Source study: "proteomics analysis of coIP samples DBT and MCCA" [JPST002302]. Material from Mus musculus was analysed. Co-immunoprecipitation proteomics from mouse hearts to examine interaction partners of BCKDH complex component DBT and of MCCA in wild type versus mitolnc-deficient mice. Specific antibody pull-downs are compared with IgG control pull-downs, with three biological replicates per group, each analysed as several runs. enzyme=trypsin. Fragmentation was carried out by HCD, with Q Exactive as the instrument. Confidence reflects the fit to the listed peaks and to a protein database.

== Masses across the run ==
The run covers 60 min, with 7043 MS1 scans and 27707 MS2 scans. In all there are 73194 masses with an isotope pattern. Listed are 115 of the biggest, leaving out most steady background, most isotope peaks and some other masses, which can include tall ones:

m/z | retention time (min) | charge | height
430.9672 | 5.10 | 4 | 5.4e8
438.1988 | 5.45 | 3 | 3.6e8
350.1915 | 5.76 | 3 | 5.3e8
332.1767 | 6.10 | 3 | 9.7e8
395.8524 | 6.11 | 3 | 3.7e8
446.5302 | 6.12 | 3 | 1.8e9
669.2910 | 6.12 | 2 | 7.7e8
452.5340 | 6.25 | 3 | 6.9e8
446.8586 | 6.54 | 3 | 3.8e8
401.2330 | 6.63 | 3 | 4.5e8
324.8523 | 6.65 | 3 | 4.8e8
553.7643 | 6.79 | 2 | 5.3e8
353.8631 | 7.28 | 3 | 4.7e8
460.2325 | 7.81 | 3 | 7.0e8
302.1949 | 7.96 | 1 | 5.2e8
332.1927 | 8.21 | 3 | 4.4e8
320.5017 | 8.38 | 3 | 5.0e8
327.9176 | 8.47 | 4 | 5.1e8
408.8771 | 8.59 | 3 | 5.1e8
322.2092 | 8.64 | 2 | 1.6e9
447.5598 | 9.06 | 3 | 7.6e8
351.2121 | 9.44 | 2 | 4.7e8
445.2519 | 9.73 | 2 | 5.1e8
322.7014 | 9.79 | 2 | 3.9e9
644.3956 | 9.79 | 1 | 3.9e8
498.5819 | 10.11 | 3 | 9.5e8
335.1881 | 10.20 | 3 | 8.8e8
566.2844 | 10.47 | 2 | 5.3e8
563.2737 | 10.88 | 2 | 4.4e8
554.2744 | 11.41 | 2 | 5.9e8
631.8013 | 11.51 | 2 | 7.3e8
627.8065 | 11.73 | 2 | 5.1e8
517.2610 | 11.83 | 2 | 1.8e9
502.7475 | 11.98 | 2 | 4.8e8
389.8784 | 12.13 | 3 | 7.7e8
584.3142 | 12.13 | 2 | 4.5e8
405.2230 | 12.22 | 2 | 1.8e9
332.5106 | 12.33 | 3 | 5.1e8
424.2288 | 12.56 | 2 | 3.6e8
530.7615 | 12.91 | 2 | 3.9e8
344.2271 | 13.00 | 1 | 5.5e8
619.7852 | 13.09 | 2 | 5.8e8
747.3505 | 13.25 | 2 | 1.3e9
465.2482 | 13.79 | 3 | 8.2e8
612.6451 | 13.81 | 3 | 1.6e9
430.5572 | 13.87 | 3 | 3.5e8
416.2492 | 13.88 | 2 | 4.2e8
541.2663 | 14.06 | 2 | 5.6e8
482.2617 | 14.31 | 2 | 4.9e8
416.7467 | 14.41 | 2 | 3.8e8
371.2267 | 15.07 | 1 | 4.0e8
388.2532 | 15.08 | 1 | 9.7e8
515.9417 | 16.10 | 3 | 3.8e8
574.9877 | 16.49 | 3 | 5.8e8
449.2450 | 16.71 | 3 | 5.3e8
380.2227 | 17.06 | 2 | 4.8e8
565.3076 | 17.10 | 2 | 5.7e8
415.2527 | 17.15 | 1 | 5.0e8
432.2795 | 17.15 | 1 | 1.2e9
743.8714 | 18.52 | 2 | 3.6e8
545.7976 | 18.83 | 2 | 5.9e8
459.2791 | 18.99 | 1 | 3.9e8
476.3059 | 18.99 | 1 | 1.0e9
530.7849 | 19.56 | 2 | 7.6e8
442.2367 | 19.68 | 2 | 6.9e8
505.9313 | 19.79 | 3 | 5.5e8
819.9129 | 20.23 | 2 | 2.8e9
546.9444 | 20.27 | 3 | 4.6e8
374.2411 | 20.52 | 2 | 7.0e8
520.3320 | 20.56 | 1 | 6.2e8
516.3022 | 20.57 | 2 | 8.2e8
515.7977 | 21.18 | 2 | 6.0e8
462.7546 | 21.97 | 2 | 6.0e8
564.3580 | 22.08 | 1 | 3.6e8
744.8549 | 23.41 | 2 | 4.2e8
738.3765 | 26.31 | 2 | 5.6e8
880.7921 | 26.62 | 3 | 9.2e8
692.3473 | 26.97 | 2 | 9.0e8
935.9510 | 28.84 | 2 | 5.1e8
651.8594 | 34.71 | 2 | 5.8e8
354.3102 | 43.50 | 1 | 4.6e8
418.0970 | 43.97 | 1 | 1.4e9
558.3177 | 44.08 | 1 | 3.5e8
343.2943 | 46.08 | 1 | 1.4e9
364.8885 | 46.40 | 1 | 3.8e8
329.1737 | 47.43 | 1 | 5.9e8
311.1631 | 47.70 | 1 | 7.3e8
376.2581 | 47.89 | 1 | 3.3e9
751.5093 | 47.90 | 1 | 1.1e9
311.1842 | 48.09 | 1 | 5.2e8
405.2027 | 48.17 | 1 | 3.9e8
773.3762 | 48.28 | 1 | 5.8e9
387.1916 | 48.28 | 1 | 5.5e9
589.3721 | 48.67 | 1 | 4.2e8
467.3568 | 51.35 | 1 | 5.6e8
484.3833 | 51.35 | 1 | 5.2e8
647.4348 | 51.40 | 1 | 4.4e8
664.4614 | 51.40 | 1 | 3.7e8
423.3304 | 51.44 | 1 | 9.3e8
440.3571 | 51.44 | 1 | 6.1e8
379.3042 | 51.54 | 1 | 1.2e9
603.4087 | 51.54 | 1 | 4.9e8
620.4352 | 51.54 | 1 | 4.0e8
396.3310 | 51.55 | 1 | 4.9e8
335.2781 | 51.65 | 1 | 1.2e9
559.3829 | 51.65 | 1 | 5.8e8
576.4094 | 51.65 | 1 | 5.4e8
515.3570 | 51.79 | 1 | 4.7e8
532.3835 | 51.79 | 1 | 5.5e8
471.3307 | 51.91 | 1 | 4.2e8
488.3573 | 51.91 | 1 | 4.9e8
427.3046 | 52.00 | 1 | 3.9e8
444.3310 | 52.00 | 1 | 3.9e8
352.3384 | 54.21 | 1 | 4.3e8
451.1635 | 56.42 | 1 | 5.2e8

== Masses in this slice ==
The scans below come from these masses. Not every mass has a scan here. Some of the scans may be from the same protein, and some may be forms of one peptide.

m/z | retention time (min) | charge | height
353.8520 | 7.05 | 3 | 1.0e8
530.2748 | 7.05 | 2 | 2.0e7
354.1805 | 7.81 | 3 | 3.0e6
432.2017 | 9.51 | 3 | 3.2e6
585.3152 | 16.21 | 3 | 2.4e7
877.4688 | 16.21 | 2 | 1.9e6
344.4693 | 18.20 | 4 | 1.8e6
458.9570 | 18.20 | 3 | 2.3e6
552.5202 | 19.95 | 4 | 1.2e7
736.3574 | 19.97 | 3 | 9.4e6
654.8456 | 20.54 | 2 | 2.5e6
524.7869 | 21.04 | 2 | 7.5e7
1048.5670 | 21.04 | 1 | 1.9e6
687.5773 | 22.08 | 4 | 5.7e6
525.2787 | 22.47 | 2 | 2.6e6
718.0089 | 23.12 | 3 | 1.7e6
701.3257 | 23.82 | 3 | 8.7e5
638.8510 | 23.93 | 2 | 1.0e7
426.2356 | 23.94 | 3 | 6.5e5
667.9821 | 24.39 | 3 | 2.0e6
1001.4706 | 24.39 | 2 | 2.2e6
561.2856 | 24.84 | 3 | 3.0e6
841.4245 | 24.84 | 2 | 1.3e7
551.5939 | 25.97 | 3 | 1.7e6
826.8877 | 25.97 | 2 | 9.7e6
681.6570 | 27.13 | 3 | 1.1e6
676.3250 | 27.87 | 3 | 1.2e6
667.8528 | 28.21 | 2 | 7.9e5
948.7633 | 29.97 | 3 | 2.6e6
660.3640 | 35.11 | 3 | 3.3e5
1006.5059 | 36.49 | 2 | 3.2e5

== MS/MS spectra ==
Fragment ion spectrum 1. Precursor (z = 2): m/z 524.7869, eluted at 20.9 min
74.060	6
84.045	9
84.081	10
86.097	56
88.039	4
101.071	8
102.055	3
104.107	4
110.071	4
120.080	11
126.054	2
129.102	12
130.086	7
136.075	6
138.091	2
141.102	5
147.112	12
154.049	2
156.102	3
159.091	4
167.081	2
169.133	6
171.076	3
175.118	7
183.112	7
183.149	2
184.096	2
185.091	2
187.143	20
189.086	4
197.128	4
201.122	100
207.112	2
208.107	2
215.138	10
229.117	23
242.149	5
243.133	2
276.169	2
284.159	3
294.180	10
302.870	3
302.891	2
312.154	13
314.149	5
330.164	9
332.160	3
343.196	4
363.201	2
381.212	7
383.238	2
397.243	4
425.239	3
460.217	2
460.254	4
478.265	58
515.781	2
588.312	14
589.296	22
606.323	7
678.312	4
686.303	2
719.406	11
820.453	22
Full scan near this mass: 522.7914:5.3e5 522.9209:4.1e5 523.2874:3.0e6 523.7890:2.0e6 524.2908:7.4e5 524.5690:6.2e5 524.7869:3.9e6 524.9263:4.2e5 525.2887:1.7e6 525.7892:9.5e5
Possible identities:
1. DLTIQPSFK - confident, 99%
Source protein: Titin (Ttn, A2ASS6)
Peak assignments: 147.112 is y1; 294.180 is y2; 381.212 is y3; 478.265 is y4; 606.323 is y5; 719.406 is y6; 820.453 is y7; 229.117 is b2; 330.164 is b3; 129.102 is y1-H2O; 130.086 is y1-NH3; 276.169 is y2-H2O; 363.201 is y3-H2O; 460.254 is y4-H2O; 588.312 is y5-H2O; 589.296 is y5-NH3; 312.154 is b3-H2O; 425.239 is b4-H2O; 88.039 is a1; 201.122 is a2; 515.781 is prec-H2O^2; 167.081 is PS-H2O internal; 185.091 is PS internal; 187.143 is LT-CO internal; 197.128 is LT-H2O internal; 215.138 is LT internal; 242.149 is IQ internal; 314.149 is PSF-H2O internal; 332.160 is PSF internal; 343.196 is TIQ internal; 460.217 is QPSF internal; 74.060 is T immonium; 84.045 is Q-NH3 immonium; 84.081 is K-NH3 immonium; 86.097 is L/I immonium; 101.071 is Q immonium; 120.080 is F immonium

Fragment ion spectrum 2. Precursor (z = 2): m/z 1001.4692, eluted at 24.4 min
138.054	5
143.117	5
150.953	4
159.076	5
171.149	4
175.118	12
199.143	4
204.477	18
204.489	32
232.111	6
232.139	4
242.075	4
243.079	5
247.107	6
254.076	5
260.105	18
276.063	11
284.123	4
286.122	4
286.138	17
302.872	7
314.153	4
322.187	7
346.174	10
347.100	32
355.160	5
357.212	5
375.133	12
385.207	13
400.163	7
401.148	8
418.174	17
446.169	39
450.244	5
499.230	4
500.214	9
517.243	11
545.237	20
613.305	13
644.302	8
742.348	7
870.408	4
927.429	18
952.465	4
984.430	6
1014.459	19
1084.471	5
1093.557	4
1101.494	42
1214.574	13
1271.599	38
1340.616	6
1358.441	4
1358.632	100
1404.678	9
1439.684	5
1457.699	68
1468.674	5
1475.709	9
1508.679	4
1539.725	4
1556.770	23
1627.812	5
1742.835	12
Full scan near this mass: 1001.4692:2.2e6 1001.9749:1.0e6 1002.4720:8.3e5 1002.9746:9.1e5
Possible identities:
1. VC(+57.02)N(+0.98)AVVSGLSSGQEYQFR - confident, 99%
Source protein: Titin (Ttn, A2ASS6)
Peak assignments: 175.118 is y1; 322.187 is y2; 450.244 is y3; 613.305 is y4; 742.348 is y5; 870.408 is y6; 927.429 is y7; 1014.459 is y8; 1101.494 is y9; 1214.574 is y10; 1271.599 is y11; 1358.632 is y12; 1457.699 is y13; 1556.770 is y14; 1627.812 is y15; 1742.835 is y16; 260.105 is b2; 375.133 is b3; 446.169 is b4; 545.237 is b5; 644.302 is b6; 1084.471 is y9-NH3; 1340.616 is y12-H2O; 1439.684 is y13-H2O; 1539.725 is y14-NH3; 232.111 is a2; 418.174 is a4; 517.243 is a5; 171.149 is VV-CO internal; 199.143 is VV internal; 276.063 is C(+57.02)N(+0.98) internal; 286.138 is N(+0.98)AV internal; 347.100 is C(+57.02)N(+0.98)A internal; 357.212 is AVVS internal; 385.207 is N(+0.98)AVV internal

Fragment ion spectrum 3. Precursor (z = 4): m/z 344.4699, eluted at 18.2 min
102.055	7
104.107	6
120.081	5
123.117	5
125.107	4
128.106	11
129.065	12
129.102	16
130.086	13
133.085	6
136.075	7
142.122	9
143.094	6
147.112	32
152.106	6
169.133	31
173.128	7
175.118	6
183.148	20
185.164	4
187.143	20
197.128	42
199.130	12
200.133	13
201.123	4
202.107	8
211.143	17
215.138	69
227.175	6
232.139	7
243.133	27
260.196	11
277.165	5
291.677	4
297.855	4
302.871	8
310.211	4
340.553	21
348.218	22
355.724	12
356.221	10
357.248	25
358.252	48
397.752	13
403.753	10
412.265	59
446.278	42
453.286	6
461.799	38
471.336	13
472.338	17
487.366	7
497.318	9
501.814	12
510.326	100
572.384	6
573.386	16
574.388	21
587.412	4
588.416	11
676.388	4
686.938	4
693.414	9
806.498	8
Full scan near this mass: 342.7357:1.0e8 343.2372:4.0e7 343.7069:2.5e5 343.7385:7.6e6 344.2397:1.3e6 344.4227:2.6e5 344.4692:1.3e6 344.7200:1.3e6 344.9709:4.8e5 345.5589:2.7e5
Possible identities:
1. IEIPVIGRPRPK - confident, 99%
Source protein: Titin (Ttn, A2ASS6)
Peak assignments: 147.112 is y1; 497.318 is y4; 355.724 is y6^2; 412.265 is y7^2; 461.799 is y8^2; 510.326 is y9^2; 340.553 is y9^3; 243.133 is b2; 356.221 is b3; 129.102 is y1-H2O; 130.086 is y1-NH3; 693.414 is y6-NH3; 806.498 is y7-NH3; 403.753 is y7-NH3^2; 453.286 is y8-NH3^2; 501.814 is y9-NH3^2; 215.138 is a2; 169.133 is PV-CO internal; 183.148 is IP-CO internal; 197.128 is PV internal; 211.143 is IP internal; 310.211 is IPV internal; 102.055 is E immonium

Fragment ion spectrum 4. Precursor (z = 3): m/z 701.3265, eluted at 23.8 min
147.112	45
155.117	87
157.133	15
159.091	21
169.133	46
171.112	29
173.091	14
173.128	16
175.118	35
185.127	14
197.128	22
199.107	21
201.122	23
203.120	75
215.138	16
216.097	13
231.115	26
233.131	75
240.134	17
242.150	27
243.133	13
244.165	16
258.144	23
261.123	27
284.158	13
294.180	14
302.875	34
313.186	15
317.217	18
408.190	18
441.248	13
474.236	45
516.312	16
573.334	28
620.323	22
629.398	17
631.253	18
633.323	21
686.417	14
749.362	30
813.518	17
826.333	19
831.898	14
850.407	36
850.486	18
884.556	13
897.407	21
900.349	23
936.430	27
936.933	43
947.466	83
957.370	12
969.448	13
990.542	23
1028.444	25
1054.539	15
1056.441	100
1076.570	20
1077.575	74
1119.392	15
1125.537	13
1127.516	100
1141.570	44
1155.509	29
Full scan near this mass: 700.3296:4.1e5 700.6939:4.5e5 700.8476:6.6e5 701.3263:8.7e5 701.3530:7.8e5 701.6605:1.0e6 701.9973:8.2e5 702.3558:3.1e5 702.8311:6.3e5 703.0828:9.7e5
Possible identities:
1. VMAENEFGVGVPTETSDAVK, carrying a sodium ion in place of a proton (+21.982 Da) at an undetermined site - tentative, 40%
Source protein: Titin (Ttn, A2ASS6), if the peptide is right
Peak assignments: 147.112 is y1; 317.217 is y3; 620.323 is y6; 749.362 is y7; 850.407 is y8; 947.466 is y9; 474.236 is y9^2; 936.430 is y18^2; 231.115 is b2; 900.349 is b8; 1056.441 is b10; 1155.509 is b11; 203.120 is a2; 1028.444 is a10; 1127.516 is a11; 313.186 is GVGV internal; 631.253 is PTETSD internal; 936.933 is y18^2 isotope

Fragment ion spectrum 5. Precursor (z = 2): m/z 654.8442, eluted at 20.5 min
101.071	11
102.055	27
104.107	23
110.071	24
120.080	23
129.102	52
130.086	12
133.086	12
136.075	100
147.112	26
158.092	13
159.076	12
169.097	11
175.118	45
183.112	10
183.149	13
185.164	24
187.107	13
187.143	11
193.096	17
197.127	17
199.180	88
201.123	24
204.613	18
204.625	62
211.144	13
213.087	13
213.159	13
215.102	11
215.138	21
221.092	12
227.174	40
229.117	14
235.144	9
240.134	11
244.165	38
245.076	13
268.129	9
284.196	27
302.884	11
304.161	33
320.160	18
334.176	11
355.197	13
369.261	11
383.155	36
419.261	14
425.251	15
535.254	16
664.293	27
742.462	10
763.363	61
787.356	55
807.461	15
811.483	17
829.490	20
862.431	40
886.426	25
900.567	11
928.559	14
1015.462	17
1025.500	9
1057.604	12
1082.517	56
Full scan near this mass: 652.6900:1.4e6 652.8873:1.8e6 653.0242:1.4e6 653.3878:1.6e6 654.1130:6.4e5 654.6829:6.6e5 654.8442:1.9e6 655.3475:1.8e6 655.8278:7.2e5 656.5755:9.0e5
Possible identities:
1. ILGYVVEM(+31.99)QPK - fairly confident, 90%
Source protein: Titin (Ttn, A2ASS6)
Peak assignments: 147.112 is y1; 244.165 is y2; 535.254 is y4; 664.293 is y5; 763.363 is y6; 862.431 is y7; 1025.500 is y8; 1082.517 is y9; 227.174 is b2; 284.196 is b3; 129.102 is y1-H2O; 130.086 is y1-NH3; 355.197 is y3-NH3; 199.180 is a2; 320.160 is GYV internal; 334.176 is LGY internal; 101.071 is Q immonium; 102.055 is E immonium; 136.075 is Y immonium

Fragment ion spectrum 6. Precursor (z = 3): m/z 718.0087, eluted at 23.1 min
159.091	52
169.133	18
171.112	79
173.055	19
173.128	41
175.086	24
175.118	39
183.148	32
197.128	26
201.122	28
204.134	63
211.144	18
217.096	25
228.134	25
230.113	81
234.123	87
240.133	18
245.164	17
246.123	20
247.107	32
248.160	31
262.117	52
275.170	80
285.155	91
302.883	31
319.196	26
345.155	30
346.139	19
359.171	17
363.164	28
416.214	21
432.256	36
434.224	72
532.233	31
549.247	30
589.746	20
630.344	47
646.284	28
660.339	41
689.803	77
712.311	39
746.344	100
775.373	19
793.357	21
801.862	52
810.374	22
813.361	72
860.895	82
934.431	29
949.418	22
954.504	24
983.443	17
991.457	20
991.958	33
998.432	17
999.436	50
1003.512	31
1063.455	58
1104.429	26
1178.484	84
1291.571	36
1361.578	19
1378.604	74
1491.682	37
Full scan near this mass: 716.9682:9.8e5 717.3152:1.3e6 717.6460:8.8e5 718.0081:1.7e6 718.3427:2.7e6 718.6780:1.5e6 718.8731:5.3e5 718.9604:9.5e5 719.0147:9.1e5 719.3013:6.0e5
Possible identities:
1. GINFTQLSIDNC(+71.04)DRNDAGK - fairly confident, 90%
Source protein: Titin (Ttn, A2ASS6)
Peak assignments: 204.134 is y2; 275.170 is y3; 660.339 is y6; 775.373 is y7; 949.418 is y8; 1063.455 is y9; 532.233 is y9^2; 1178.484 is y10; 589.746 is y10^2; 1291.571 is y11; 646.284 is y11^2; 1378.604 is y12; 689.803 is y12^2; 1491.682 is y13; 746.344 is y13^2; 810.374 is y14^2; 860.895 is y15^2; 934.431 is y16^2; 991.457 is y17^2; 171.112 is b2; 285.155 is b3; 1361.578 is y12-NH3; 801.862 is y14-NH3^2; 173.128 is LS-CO internal; 201.122 is LS internal; 228.134 is IN internal; 230.113 is TQ internal; 234.123 is NF-CO internal; 262.117 is NF internal; 345.155 is NFT-H2O internal; 363.164 is NFT internal; 991.958 is y17^2 isotope

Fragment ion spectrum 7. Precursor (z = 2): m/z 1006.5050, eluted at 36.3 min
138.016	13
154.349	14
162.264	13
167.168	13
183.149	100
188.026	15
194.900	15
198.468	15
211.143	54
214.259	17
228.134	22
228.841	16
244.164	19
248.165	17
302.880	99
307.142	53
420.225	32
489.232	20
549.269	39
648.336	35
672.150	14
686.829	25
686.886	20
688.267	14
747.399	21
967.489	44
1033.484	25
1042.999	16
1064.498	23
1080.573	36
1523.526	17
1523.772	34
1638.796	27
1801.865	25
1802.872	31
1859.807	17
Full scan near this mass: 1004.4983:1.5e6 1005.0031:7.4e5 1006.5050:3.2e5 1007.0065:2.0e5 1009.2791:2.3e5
Possible identities:
1. PIYDGGSEILGYVVEIC(+57.02)K - confident, 99%
Source protein: Titin (Ttn, A2ASS6)
Peak assignments: 307.142 is y2; 420.225 is y3; 549.269 is y4; 648.336 is y5; 747.399 is y6; 967.489 is y8; 1080.573 is y9; 1523.772 is y14; 1638.796 is y15; 1801.865 is y16; 211.143 is b2; 489.232 is b4; 183.149 is a2; 1802.872 is y16 isotope

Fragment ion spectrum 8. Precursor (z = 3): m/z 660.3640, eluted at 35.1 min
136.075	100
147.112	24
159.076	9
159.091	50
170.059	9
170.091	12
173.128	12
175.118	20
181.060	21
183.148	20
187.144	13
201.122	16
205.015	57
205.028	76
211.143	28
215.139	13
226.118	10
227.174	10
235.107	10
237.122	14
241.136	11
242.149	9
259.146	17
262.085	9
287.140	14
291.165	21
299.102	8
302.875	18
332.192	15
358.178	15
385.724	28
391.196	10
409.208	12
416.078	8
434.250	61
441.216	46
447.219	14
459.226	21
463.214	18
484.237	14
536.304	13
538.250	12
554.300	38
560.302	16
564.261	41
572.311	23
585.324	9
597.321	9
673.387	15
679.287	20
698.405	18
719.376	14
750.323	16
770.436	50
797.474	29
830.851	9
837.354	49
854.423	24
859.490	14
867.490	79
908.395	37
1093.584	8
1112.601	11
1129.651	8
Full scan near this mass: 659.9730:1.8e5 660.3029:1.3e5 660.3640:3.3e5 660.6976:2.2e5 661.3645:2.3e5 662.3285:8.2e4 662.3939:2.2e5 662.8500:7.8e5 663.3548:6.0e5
Possible identities:
1. (+42.01)-KDSVLLVWEPPIIDGGAK - doubtful, 35%
2. K(+42.01)DSVLLVWEPPIIDGGAK - doubtful, 5%
The fragments leave the site open.
Source protein: Titin (Ttn, A2ASS6), if the peptide is right
Peak assignments (top candidate): 147.112 is y1; 332.192 is y4; 447.219 is y5; 560.302 is y6; 673.387 is y7; 770.436 is y8; 385.724 is y8^2; 867.490 is y9; 434.250 is y9^2; 585.324 is b5; 698.405 is b6; 797.474 is b7; 1112.601 is b9; 201.122 is y2-NH3; 536.304 is PPIID internal; 159.091 is W immonium

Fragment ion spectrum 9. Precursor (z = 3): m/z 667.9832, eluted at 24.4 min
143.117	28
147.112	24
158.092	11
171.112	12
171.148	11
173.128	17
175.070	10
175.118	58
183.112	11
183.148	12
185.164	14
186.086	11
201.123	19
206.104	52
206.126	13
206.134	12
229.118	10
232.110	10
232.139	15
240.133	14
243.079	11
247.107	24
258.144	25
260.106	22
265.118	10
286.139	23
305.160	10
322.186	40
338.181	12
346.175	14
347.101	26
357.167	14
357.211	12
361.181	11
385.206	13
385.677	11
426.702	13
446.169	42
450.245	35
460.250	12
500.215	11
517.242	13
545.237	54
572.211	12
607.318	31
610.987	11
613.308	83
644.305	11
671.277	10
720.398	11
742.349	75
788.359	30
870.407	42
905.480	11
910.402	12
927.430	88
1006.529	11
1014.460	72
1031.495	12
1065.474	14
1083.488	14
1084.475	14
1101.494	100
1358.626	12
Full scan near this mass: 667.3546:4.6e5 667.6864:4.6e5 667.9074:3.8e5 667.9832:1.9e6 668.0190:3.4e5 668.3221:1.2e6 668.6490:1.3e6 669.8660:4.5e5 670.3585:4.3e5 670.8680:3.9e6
Same neutral mass as scan 2, at another charge and at about the same time. The peaks in common include scan 2's y3, y4, y5, y6, y7, y8, y9 and y12.
Possible identities:
1. VC(+57.02)N(+0.98)AVVSGLSSGQEYQFR - fairly confident, 95%
Source protein: Titin (Ttn, A2ASS6)
Peak assignments: 175.118 is y1; 322.186 is y2; 450.245 is y3; 613.308 is y4; 742.349 is y5; 870.407 is y6; 927.430 is y7; 1014.460 is y8; 1101.494 is y9; 1358.626 is y12; 260.106 is b2; 446.169 is b4; 545.237 is b5; 644.305 is b6; 788.359 is b8; 158.092 is y1-NH3; 305.160 is y2-NH3; 426.702 is y6-H2O^2; 910.402 is y7-NH3; 1083.488 is y9-H2O; 1084.475 is y9-NH3; 232.110 is a2; 517.242 is a5; 143.117 is AV-CO internal; 171.112 is AV internal; 173.128 is LS-CO internal; 175.070 is SS internal; 183.112 is LS-H2O internal; 186.086 is GQ internal; 201.123 is LS internal; 240.133 is SGL-H2O internal; 258.144 is SGL internal; 286.139 is N(+0.98)AV internal; 347.101 is C(+57.02)N(+0.98)A internal; 357.211 is AVVS internal; 385.206 is N(+0.98)AVV internal

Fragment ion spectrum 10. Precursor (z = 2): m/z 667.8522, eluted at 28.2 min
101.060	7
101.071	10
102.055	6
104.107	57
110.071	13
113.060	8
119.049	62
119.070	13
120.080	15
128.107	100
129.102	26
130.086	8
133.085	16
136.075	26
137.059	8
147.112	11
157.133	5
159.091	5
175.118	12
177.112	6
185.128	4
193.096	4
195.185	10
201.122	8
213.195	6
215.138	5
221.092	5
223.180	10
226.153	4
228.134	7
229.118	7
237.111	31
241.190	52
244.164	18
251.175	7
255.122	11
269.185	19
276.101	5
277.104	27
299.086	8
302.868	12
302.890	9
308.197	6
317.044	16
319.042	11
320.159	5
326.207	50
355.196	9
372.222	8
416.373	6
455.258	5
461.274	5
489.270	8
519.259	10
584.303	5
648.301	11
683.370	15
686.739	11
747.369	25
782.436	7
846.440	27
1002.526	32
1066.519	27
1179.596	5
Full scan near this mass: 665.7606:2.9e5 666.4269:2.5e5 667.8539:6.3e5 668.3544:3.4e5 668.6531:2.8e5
Possible identities:
1. (+42.01)-ILGYVVEM(+15.99)QPK - fairly confident, 85%
Source protein: Titin (Ttn, A2ASS6)
Peak assignments: 147.112 is y1; 244.164 is y2; 372.222 is y3; 519.259 is y4; 648.301 is y5; 747.369 is y6; 846.440 is y7; 1066.519 is y9; 1179.596 is y10; 269.185 is b2; 326.207 is b3; 489.270 is b4; 129.102 is y1-H2O; 130.086 is y1-NH3; 226.153 is y2-H2O; 355.196 is y3-NH3; 455.258 is y4-CH4SO; 584.303 is y5-CH4SO; 683.370 is y6-CH4SO; 782.436 is y7-CH4SO; 1002.526 is y9-CH4SO; 251.175 is b2-H2O; 308.197 is b3-H2O; 128.107 is a1; 241.190 is a2; 461.274 is a4; 193.096 is GY-CO internal; 201.122 is VE-CO internal; 221.092 is GY internal; 229.118 is VE internal; 276.101 is M(+15.99)Q internal; 320.159 is GYV internal; 101.071 is Q immonium; 102.055 is E immonium; 136.075 is Y immonium

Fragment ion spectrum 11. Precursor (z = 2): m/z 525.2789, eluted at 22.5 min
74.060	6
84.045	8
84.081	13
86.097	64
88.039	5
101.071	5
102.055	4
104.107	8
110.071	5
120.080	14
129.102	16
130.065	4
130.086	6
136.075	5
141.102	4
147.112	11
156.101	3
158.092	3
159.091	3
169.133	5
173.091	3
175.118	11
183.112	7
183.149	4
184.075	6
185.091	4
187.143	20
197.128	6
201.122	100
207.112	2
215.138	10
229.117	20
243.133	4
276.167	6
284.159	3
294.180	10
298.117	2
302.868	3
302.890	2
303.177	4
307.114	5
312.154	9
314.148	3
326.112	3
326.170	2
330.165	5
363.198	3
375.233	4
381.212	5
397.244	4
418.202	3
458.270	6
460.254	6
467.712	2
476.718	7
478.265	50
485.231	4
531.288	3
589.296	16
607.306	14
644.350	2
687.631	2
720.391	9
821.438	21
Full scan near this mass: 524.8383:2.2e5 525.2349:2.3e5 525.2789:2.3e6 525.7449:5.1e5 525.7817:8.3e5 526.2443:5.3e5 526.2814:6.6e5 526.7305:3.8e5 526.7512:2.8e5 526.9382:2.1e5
Compared with scan 1, the neutral mass is about 0.98 Da heavier. Recurring here: scan 1's b2, b3, y1, y2, y3 and y4. Moved by the same mass: that scan's y5 to 607.306, y6 to 720.391, y7 to 821.438.
Possible identities:
1. DLTIQ(+0.98)PSFK - confident, 99%
Source protein: Titin (Ttn, A2ASS6)
Peak assignments: 147.112 is y1; 294.180 is y2; 381.212 is y3; 478.265 is y4; 607.306 is y5; 720.391 is y6; 821.438 is y7; 229.117 is b2; 330.165 is b3; 129.102 is y1-H2O; 130.086 is y1-NH3; 363.198 is y3-H2O; 460.254 is y4-H2O; 589.296 is y5-H2O; 312.154 is b3-H2O; 88.039 is a1; 201.122 is a2; 185.091 is PS internal; 187.143 is LT-CO internal; 197.128 is LT-H2O internal; 215.138 is LT internal; 243.133 is IQ(+0.98) internal; 74.060 is T immonium; 84.081 is K-NH3 immonium; 86.097 is L/I immonium; 120.080 is F immonium

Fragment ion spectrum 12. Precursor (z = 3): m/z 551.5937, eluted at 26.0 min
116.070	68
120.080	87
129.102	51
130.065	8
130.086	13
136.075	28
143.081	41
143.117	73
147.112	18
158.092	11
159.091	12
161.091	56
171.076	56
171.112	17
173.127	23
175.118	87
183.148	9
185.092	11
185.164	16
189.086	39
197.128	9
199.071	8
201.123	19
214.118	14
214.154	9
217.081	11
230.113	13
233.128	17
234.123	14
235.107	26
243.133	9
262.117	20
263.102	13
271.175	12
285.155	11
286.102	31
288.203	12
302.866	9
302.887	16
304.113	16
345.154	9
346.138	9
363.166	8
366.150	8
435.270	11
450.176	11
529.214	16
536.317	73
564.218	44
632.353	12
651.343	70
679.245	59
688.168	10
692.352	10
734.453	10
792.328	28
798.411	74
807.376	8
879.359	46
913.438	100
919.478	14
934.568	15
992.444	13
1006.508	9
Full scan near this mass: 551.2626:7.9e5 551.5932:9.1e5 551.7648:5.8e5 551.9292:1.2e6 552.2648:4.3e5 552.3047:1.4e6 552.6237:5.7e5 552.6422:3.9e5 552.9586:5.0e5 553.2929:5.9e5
Against scan 6, this peptide measures about 499.24 Da lighter. Shared peaks include scan 6's b2 and b3. Shifted by that mass: that scan's y8 to 450.176 (y3 here), y9 to 564.218 (y4 here), y10 to 679.245 (y5 here), y11 to 792.328 (y6 here), y12 to 879.359 (y7 here).
Possible identities:
1. GINFTQLSIDNC(+57.02)DR - confident, 99%
Source protein: Titin (Ttn, A2ASS6)
Peak assignments: 175.118 is y1; 450.176 is y3; 564.218 is y4; 679.245 is y5; 792.328 is y6; 879.359 is y7; 992.444 is y8; 171.112 is b2; 285.155 is b3; 158.092 is y1-NH3; 143.117 is a2; 345.154 is NFT-H2O internal; 363.166 is NFT internal; 120.080 is F immonium

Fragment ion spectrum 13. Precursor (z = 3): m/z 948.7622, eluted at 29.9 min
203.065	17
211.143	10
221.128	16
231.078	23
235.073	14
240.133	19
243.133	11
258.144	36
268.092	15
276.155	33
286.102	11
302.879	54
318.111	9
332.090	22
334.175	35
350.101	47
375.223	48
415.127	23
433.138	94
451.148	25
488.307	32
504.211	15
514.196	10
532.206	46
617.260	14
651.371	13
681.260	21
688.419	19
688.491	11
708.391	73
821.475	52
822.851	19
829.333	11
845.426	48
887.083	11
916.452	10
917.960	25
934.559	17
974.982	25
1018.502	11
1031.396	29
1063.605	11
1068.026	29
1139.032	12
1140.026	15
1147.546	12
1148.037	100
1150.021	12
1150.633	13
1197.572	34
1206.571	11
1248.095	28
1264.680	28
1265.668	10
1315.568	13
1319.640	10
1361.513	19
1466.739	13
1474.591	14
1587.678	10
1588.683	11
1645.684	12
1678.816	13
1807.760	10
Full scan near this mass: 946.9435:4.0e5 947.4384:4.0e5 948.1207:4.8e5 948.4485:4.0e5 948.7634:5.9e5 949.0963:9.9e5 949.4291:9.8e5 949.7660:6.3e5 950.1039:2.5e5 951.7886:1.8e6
Possible identities:
1. DSM(+15.99)TVC(+57.02)WNRPDSDGGSEIIGYIVEK - confident, 99%
Source protein: Titin (Ttn, A2ASS6)
Peak assignments: 276.155 is y2; 375.223 is y3; 488.307 is y4; 651.371 is y5; 708.391 is y6; 821.475 is y7; 934.559 is y8; 1063.605 is y9; 1150.633 is y10; 1264.680 is y12; 1466.739 is y14; 1678.816 is y16; 917.960 is y17^2; 974.982 is y18^2; 1068.026 is y19^2; 1148.037 is y20^2; 1197.572 is y21^2; 1248.095 is y22^2; 203.065 is b2; 350.101 is b3; 451.148 is b4; 258.144 is y2-H2O; 1139.032 is y20-H2O^2; 286.102 is b3-CH4SO; 332.090 is b3-H2O; 433.138 is b4-H2O; 532.206 is b5-H2O; 1361.513 is b11-NH3; 681.260 is b11-NH3^2; 235.073 is SM(+15.99) internal; 243.133 is EI internal; 334.175 is IGY internal; 617.260 is C(+57.02)WNR internal

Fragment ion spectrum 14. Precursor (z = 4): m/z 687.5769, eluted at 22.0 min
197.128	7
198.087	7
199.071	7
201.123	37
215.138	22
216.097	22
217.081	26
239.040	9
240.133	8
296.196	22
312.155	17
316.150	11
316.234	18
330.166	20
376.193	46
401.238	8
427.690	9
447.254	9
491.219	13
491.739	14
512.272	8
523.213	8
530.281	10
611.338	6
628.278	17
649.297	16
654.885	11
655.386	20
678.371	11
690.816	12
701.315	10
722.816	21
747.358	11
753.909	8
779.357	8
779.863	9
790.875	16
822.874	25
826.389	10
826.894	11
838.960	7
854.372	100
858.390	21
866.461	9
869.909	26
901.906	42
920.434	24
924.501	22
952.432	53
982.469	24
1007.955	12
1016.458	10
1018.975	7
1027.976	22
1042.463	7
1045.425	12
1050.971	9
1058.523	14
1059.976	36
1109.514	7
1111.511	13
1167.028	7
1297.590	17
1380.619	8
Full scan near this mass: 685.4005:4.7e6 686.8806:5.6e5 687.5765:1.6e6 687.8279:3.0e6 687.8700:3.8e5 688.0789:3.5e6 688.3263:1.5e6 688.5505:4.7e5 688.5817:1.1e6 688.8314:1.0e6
Possible identities:
1. VTLTDVSQTSASLM(+15.99)WEKPEHDGGSR - confident, 99%
Source protein: Titin (Ttn, A2ASS6)
Peak assignments: 376.193 is y4; 491.219 is y5; 628.278 is y6; 854.372 is y8; 427.690 is y8^2; 982.469 is y9; 491.739 is y9^2; 1111.511 is y10; 1297.590 is y11; 649.297 is y11^2; 722.816 is y12^2; 779.357 is y13^2; 822.874 is y14^2; 858.390 is y15^2; 901.906 is y16^2; 952.432 is y17^2; 1016.458 is y18^2; 1059.976 is y19^2; 1109.514 is y20^2; 1167.028 is y21^2; 201.123 is b2; 530.281 is b5; 1380.619 is y12-CH4SO; 690.816 is y12-CH4SO^2; 747.358 is y13-CH4SO^2; 790.875 is y14-CH4SO^2; 826.389 is y15-CH4SO^2; 869.909 is y16-CH4SO^2; 920.434 is y17-CH4SO^2; 1007.955 is y18-NH3^2; 1027.976 is y19-CH4SO^2; 1050.971 is y19-H2O^2; 296.196 is b3-H2O; 512.272 is b5-H2O; 611.338 is b6-H2O; 197.128 is TL-H2O internal; 198.087 is SQ-H2O internal; 199.071 is TD-H2O internal; 215.138 is TL internal; 216.097 is SQ internal; 217.081 is TD internal; 312.155 is LTD-H2O internal; 316.150 is TDV internal; 330.166 is LTD internal; 779.863 is y13^2 isotope; 826.894 is y15-CH4SO^2 isotope

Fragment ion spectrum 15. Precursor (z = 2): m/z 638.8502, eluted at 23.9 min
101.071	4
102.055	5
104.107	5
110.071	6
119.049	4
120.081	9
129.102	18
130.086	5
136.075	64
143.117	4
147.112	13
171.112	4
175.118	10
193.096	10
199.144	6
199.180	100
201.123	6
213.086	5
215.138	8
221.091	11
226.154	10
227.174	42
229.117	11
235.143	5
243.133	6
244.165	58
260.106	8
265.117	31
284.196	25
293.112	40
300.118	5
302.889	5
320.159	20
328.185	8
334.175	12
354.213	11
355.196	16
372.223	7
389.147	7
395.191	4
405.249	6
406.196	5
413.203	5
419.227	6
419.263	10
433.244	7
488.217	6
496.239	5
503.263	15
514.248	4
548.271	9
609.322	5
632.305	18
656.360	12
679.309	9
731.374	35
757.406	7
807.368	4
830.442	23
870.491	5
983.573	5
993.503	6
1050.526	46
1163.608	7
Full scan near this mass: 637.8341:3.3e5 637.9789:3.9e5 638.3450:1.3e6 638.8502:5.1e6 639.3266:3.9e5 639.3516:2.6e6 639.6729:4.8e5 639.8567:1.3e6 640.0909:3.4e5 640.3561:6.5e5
Compared with scan 5, this peptide measures about 31.99 Da lighter. Shared peaks include that scan's b2, b3, y1 and y2. Moved by the same mass: scan 5's y4 to 503.263, y5 to 632.305, y6 to 731.374, y7 to 830.442, y8 to 993.503.
Possible identities:
1. ILGYVVEMQPK - confident, 99%
Source protein: Titin (Ttn, A2ASS6)
Peak assignments: 147.112 is y1; 244.165 is y2; 372.223 is y3; 503.263 is y4; 632.305 is y5; 731.374 is y6; 830.442 is y7; 993.503 is y8; 1050.526 is y9; 1163.608 is y10; 227.174 is b2; 284.196 is b3; 129.102 is y1-H2O; 130.086 is y1-NH3; 226.154 is y2-H2O; 354.213 is y3-H2O; 355.196 is y3-NH3; 199.180 is a2; 143.117 is LG-CO internal; 171.112 is LG internal; 193.096 is GY-CO internal; 199.144 is VV internal; 201.123 is VE-CO internal; 221.091 is GY internal; 229.117 is VE internal; 260.106 is MQ internal; 320.159 is GYV internal; 328.185 is VVE internal; 334.175 is LGY internal; 389.147 is EMQ internal; 419.227 is GYVV internal; 433.244 is LGYV internal; 488.217 is VEMQ internal; 101.071 is Q immonium; 102.055 is E immonium; 136.075 is Y immonium

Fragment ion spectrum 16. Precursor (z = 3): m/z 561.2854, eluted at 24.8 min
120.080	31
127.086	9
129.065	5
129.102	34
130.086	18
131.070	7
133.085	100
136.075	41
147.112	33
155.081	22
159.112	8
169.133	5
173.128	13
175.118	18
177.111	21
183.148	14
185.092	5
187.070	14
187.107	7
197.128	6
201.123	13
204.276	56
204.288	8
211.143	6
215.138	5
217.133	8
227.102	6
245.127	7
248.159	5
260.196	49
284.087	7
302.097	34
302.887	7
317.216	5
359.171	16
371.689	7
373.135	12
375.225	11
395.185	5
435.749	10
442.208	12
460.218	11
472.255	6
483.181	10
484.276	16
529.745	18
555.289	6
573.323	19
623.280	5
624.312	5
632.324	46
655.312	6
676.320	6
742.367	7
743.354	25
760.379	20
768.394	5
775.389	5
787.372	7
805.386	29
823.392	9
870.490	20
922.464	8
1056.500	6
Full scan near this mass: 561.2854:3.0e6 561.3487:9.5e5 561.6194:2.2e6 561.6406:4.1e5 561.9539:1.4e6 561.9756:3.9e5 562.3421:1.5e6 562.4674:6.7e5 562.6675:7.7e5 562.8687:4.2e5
Possible identities:
1. LPFNTYSVQAGEDLK - confident, 99%
Source protein: Titin (Ttn, A2ASS6)
Peak assignments: 147.112 is y1; 260.196 is y2; 375.225 is y3; 632.324 is y6; 760.379 is y7; 211.143 is b2; 472.255 is b4; 823.392 is b7; 922.464 is b8; 129.102 is y1-H2O; 130.086 is y1-NH3; 742.367 is y7-H2O; 743.354 is y7-NH3; 371.689 is y7-H2O^2; 805.386 is b7-H2O; 183.148 is a2; 284.087 is GED-H2O internal; 302.097 is GED internal; 359.171 is PFN internal; 373.135 is AGED internal; 460.218 is PFNT internal; 623.280 is PFNTY internal; 120.080 is F immonium; 136.075 is Y immonium

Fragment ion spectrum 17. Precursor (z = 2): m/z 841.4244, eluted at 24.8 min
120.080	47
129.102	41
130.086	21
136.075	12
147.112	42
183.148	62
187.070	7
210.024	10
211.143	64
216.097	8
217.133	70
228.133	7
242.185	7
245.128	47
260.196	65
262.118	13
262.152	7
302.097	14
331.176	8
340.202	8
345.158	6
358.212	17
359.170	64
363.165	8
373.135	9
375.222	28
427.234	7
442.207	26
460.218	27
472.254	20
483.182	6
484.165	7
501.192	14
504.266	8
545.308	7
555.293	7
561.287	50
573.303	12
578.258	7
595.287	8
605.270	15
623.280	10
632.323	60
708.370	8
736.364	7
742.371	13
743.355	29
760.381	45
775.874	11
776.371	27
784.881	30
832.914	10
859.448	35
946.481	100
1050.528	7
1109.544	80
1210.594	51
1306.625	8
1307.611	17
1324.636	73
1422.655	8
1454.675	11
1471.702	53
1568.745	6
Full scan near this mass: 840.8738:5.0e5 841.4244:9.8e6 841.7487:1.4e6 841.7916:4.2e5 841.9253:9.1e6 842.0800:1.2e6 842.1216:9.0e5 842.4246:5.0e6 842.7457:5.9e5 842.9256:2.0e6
Same neutral mass as scan 16, in a different charge state and at about the same time. Recurring here: scan 16's b2, b4, y1, y2, y3, y6 and y7.
Possible identities:
1. LPFNTYSVQAGEDLK - confident, 99%
Source protein: Titin (Ttn, A2ASS6)
Peak assignments: 147.112 is y1; 260.196 is y2; 375.222 is y3; 504.266 is y4; 561.287 is y5; 632.323 is y6; 760.381 is y7; 859.448 is y8; 946.481 is y9; 1109.544 is y10; 1210.594 is y11; 1324.636 is y12; 1471.702 is y13; 1568.745 is y14; 784.881 is y14^2; 211.143 is b2; 358.212 is b3; 472.254 is b4; 573.303 is b5; 736.364 is b6; 1050.528 is b9; 1307.611 is b12; 1422.655 is b13; 129.102 is y1-H2O; 130.086 is y1-NH3; 242.185 is y2-H2O; 742.371 is y7-H2O; 743.355 is y7-NH3; 1306.625 is y12-H2O; 1454.675 is y13-NH3; 775.874 is y14-H2O^2; 776.371 is y14-NH3^2; 340.202 is b3-H2O; 555.293 is b5-H2O; 183.148 is a2; 545.308 is a5; 708.370 is a6; 832.914 is prec-NH3^2; 187.070 is GE internal; 216.097 is NT internal; 217.133 is PF-CO internal; 228.133 is VQ internal; 245.128 is PF internal; 262.118 is FN internal; 302.097 is GED internal; 345.158 is FNT-H2O internal; 359.170 is PFN internal; 363.165 is FNT internal; 373.135 is AGED internal; 460.218 is PFNT internal; 623.280 is PFNTY internal; 120.080 is F immonium; 136.075 is Y immonium

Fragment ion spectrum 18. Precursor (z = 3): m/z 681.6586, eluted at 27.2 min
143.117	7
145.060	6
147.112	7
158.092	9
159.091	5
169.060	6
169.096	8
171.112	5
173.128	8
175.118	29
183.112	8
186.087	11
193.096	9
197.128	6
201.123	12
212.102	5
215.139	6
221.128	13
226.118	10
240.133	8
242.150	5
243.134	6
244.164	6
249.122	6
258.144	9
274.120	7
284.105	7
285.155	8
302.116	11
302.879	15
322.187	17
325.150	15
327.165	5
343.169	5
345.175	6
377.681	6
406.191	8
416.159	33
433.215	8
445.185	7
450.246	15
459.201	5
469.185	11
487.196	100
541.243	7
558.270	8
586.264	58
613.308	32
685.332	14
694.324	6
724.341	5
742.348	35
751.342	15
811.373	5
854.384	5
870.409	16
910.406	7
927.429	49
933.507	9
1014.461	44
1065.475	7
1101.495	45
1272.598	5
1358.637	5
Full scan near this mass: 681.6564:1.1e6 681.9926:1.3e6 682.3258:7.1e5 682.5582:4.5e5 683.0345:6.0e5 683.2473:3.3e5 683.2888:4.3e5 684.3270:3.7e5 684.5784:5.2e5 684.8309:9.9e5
Compared with scan 9, this peptide measures about 41.03 Da heavier. Recurring here: that scan's y3, y4, y5, y6, y7, y8, y9 and y12. Shifted by that mass: that scan's b4 to 487.196, b5 to 586.264, b6 to 685.332.
Possible identities:
1. (+42.01)-VC(+57.02)NAVVSGLSSGQEYQFR - fairly confident, 90%
Source protein: Titin (Ttn, A2ASS6)
Peak assignments: 175.118 is y1; 322.187 is y2; 450.246 is y3; 613.308 is y4; 742.348 is y5; 870.409 is y6; 927.429 is y7; 1014.461 is y8; 1101.495 is y9; 1358.637 is y12; 302.116 is b2; 416.159 is b3; 487.196 is b4; 586.264 is b5; 685.332 is b6; 158.092 is y1-NH3; 433.215 is y3-NH3; 724.341 is y5-H2O; 910.406 is y7-NH3; 284.105 is b2-H2O; 469.185 is b4-H2O; 811.373 is b8-H2O; 274.120 is a2; 459.201 is a4; 558.270 is a5; 143.117 is AV-CO internal; 145.060 is SG internal; 171.112 is AV internal; 173.128 is LS-CO internal; 183.112 is LS-H2O internal; 186.087 is NA internal; 201.123 is LS internal; 240.133 is SGL-H2O internal; 258.144 is SGL internal; 285.155 is NAV internal; 345.175 is SGLS internal; 445.185 is C(+57.02)NAV internal

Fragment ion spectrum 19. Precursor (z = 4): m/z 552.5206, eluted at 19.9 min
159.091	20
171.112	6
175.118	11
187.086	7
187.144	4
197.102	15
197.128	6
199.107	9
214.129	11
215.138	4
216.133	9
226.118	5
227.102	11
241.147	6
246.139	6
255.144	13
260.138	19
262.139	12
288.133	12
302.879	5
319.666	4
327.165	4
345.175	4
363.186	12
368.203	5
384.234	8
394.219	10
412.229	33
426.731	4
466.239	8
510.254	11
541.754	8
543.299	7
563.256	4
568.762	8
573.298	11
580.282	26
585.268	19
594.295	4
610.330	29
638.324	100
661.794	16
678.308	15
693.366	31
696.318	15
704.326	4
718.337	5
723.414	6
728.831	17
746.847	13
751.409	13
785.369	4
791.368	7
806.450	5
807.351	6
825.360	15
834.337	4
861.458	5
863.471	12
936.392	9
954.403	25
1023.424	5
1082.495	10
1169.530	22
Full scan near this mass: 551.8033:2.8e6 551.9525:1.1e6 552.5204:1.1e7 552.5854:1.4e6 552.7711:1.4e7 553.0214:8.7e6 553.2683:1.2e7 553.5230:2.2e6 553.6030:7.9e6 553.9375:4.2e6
Possible identities:
1. GRPTPEITWSKEEGEFTDK - confident, 99%
Source protein: Titin (Ttn, A2ASS6)
Peak assignments: 262.139 is y2; 363.186 is y3; 510.254 is y4; 696.318 is y6; 825.360 is y7; 954.403 is y8; 1082.495 is y9; 541.754 is y9^2; 1169.530 is y10; 585.268 is y10^2; 678.308 is y11^2; 728.831 is y12^2; 785.369 is y13^2; 214.129 is b2; 412.229 is b4; 255.144 is b5^2; 638.324 is b6; 319.666 is b6^2; 751.409 is b7; 426.731 is b8^2; 345.175 is y3-H2O; 807.351 is y7-H2O; 936.392 is y8-H2O; 197.102 is b2-NH3; 394.219 is b4-H2O; 246.139 is b5-H2O^2; 384.234 is a4; 610.330 is a6; 723.414 is a7; 171.112 is PT-CO internal; 187.144 is IT-CO internal; 197.128 is IT-H2O internal; 199.107 is PT internal; 215.138 is IT internal; 216.133 is SK internal; 227.102 is PE internal; 260.138 is TW-CO internal; 288.133 is TW internal; 159.091 is W immonium

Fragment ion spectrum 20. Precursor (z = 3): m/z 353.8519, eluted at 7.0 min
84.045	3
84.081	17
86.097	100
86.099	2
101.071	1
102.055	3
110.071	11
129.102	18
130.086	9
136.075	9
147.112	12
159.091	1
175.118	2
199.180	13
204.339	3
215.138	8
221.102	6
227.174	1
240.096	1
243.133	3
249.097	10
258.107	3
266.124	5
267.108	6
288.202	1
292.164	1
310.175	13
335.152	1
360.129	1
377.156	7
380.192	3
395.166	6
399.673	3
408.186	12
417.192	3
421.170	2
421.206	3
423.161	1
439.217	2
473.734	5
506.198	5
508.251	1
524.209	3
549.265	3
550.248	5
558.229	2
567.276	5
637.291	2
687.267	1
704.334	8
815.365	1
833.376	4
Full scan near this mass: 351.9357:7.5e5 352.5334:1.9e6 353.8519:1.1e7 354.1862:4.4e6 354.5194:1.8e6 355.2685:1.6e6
Possible identities:
1. LIEHQEYK - confident, 99%
Source protein: Titin (Ttn, A2ASS6)
Peak assignments: 147.112 is y1; 310.175 is y2; 439.217 is y3; 567.276 is y4; 704.334 is y5; 833.376 is y6; 417.192 is y6^2; 473.734 is y7^2; 227.174 is b2; 129.102 is y1-H2O; 130.086 is y1-NH3; 292.164 is y2-H2O; 421.206 is y3-H2O; 549.265 is y4-H2O; 550.248 is y4-NH3; 815.365 is y6-H2O; 408.186 is y6-H2O^2; 199.180 is a2; 215.138 is IE-CO internal; 240.096 is QE-H2O internal; 243.133 is IE internal; 249.097 is EH-H2O internal; 258.107 is QE internal; 266.124 is HQ internal; 267.108 is EH internal; 377.156 is EHQ-H2O internal; 380.192 is IEH internal; 395.166 is EHQ internal; 421.170 is QEY internal; 508.251 is IEHQ internal; 524.209 is EHQE internal; 558.229 is HQEY internal; 84.045 is E-H2O immonium; 84.081 is K-NH3 immonium; 86.097 is L/I immonium; 101.071 is Q immonium; 102.055 is E immonium; 110.071 is H immonium; 136.075 is Y immonium

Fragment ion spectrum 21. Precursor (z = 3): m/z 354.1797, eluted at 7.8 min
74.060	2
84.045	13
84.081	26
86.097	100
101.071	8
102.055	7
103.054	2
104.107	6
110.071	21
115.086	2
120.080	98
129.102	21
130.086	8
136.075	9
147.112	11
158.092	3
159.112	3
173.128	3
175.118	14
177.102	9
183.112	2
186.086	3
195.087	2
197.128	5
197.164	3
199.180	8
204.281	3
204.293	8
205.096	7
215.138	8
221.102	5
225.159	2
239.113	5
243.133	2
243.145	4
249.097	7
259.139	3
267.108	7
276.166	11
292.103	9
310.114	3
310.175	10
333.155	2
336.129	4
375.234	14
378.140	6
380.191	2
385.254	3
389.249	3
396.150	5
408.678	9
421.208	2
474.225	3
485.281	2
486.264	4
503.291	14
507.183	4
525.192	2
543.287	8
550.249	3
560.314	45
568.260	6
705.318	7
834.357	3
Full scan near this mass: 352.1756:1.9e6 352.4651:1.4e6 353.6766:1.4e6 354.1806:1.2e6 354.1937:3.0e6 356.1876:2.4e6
Compared with scan 20, this peptide measures about 0.98 Da heavier. The peaks in common include scan 20's y1 and y2. Shifted by that mass, divided by the ion's charge: that scan's y4 to 568.260, y5 to 705.318, y6 to 834.357, y7^2 to 474.225.
Possible identities:
1. LIEHQ(+0.98)EYK - fairly confident, 90%
Source protein: Titin (Ttn, A2ASS6)
Peak assignments: 147.112 is y1; 74.060 is y1^2; 310.175 is y2; 568.260 is y4; 705.318 is y5; 834.357 is y6; 474.225 is y7^2; 129.102 is y1-H2O; 130.086 is y1-NH3; 421.208 is y3-H2O; 550.249 is y4-H2O; 408.678 is y6-H2O^2; 199.180 is a2; 378.140 is EHQ(+0.98)-H2O internal; 380.191 is IEH internal; 396.150 is EHQ(+0.98) internal; 525.192 is EHQ(+0.98)E internal; 84.045 is E-H2O immonium; 84.081 is K-NH3 immonium; 86.097 is L/I immonium; 102.055 is E immonium; 110.071 is H immonium; 136.075 is Y immonium

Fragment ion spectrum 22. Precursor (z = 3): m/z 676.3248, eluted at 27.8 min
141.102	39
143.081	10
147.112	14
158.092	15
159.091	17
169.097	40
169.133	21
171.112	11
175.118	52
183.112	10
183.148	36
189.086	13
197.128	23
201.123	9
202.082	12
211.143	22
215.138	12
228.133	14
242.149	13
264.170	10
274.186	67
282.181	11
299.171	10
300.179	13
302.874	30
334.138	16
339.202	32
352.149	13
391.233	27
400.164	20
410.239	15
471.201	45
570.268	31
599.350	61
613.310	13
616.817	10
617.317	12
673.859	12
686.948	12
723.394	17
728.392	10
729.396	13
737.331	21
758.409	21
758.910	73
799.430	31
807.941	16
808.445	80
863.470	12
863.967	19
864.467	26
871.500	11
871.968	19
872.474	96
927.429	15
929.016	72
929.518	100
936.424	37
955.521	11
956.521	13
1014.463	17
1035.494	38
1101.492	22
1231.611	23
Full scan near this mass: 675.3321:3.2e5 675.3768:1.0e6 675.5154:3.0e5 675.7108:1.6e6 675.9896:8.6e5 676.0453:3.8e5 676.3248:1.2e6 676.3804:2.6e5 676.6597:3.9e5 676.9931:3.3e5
Possible identities:
1. (+26.02)-VC(+57.02)NAVVSGLSSGQEYQFR - tentative, 40%
Source protein: Titin (Ttn, A2ASS6), if the peptide is right
Peak assignments: 175.118 is y1; 613.310 is y4; 927.429 is y7; 1014.463 is y8; 1101.492 is y9; 400.164 is b3; 471.201 is b4; 570.268 is b5; 158.092 is y1-NH3

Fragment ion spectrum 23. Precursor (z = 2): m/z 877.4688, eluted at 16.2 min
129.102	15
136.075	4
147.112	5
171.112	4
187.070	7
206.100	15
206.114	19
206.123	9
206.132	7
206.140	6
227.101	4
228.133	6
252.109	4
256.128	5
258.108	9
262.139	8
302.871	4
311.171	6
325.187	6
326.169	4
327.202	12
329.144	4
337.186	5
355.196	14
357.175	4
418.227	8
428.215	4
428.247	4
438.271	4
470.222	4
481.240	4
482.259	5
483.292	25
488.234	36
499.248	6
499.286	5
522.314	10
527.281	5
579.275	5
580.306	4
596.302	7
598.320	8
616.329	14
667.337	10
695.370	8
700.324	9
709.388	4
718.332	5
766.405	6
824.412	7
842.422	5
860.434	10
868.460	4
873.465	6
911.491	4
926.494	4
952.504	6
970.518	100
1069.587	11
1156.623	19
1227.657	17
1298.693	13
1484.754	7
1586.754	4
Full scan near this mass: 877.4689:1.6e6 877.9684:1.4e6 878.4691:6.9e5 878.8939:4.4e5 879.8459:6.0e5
Possible identities:
1. VGLGEAASVPGTVKPEDK - confident, 99%
Source protein: Titin (Ttn, A2ASS6)
Peak assignments: 147.112 is y1; 262.139 is y2; 488.234 is y4; 616.329 is y5; 873.465 is y8; 970.518 is y9; 1069.587 is y10; 1156.623 is y11; 1227.657 is y12; 1298.693 is y13; 1484.754 is y15; 327.202 is b4; 527.281 is b6; 598.320 is b7; 470.222 is y4-H2O; 952.504 is y9-H2O; 580.306 is b7-H2O; 667.337 is b8-H2O; 766.405 is b9-H2O; 129.102 is a2; 499.286 is a6; 868.460 is prec-H2O^2; 171.112 is GL internal; 187.070 is GE internal; 227.101 is PE internal; 228.133 is GLG internal; 256.128 is PGT internal; 258.108 is GEA internal; 329.144 is GEAA internal; 337.186 is KPE-H2O internal; 355.196 is KPE internal; 357.175 is GLGE internal; 483.292 is PGTVK internal

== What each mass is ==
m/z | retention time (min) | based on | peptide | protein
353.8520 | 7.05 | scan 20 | LIEHQEYK | Ttn
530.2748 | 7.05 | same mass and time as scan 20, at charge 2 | LIEHQEYK | Ttn
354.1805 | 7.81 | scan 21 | LIEHQ(+0.98)EYK | Ttn
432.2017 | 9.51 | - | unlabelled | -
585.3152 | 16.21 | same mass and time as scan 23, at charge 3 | VGLGEAASVPGTVKPEDK | Ttn
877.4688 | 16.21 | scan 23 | VGLGEAASVPGTVKPEDK | Ttn
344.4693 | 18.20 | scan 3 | IEIPVIGRPRPK | Ttn
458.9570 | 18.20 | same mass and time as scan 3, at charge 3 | IEIPVIGRPRPK | Ttn
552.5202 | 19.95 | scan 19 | GRPTPEITWSKEEGEFTDK | Ttn
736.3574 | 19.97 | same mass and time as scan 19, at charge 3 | GRPTPEITWSKEEGEFTDK | Ttn
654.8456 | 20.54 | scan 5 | ILGYVVEM(+31.99)QPK | Ttn
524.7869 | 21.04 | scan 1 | DLTIQPSFK | Ttn
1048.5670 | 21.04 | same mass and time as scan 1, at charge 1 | DLTIQPSFK | Ttn
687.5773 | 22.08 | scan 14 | VTLTDVSQTSASLM(+15.99)WEKPEHDGGSR | Ttn
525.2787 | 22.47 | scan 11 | DLTIQ(+0.98)PSFK | Ttn
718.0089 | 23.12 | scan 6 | GINFTQLSIDNC(+71.04)DRNDAGK | Ttn
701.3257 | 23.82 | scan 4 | VMAENEFGVGVPTETSDAVK and a sodium ion in place of a proton (+21.982 Da), position not fixed by the fragments (only a guess) | Ttn, if the peptide is right
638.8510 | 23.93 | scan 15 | ILGYVVEMQPK | Ttn
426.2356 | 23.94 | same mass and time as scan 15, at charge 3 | ILGYVVEMQPK | Ttn
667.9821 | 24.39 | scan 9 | VC(+57.02)N(+0.98)AVVSGLSSGQEYQFR | Ttn
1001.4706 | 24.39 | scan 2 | VC(+57.02)N(+0.98)AVVSGLSSGQEYQFR | Ttn
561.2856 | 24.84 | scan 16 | LPFNTYSVQAGEDLK | Ttn
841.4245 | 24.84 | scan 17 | LPFNTYSVQAGEDLK | Ttn
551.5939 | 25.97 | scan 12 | GINFTQLSIDNC(+57.02)DR | Ttn
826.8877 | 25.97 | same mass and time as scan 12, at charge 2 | GINFTQLSIDNC(+57.02)DR | Ttn
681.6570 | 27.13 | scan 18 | (+42.01)-VC(+57.02)NAVVSGLSSGQEYQFR | Ttn
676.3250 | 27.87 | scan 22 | (+26.02)-VC(+57.02)NAVVSGLSSGQEYQFR (only a guess) | Ttn, if the peptide is right
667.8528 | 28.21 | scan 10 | (+42.01)-ILGYVVEM(+15.99)QPK | Ttn
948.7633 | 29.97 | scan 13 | DSM(+15.99)TVC(+57.02)WNRPDSDGGSEIIGYIVEK | Ttn
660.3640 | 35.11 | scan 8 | (+42.01)-KDSVLLVWEPPIIDGGAK (only a guess) | Ttn, if the peptide is right
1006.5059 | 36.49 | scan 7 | PIYDGGSEILGYVVEIC(+57.02)K | Ttn

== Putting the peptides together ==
- Scans 1, 2, 3, 5, 6, 7, 9, 10, 11, 12, 13, 14, 15, 16, 17, 18, 19, 20, 21 and 23: 13 peptides of Titin (Ttn, A2ASS6). These scans cover residues 25622-25646, 25732-25749, 25774-25781, 25790-25807, 25839-25857, 25863-25881, 26008-26043, 26056-26073 and 26096-26131 of its 35213 residues. Scans 4, 8 and 22 may belong here too.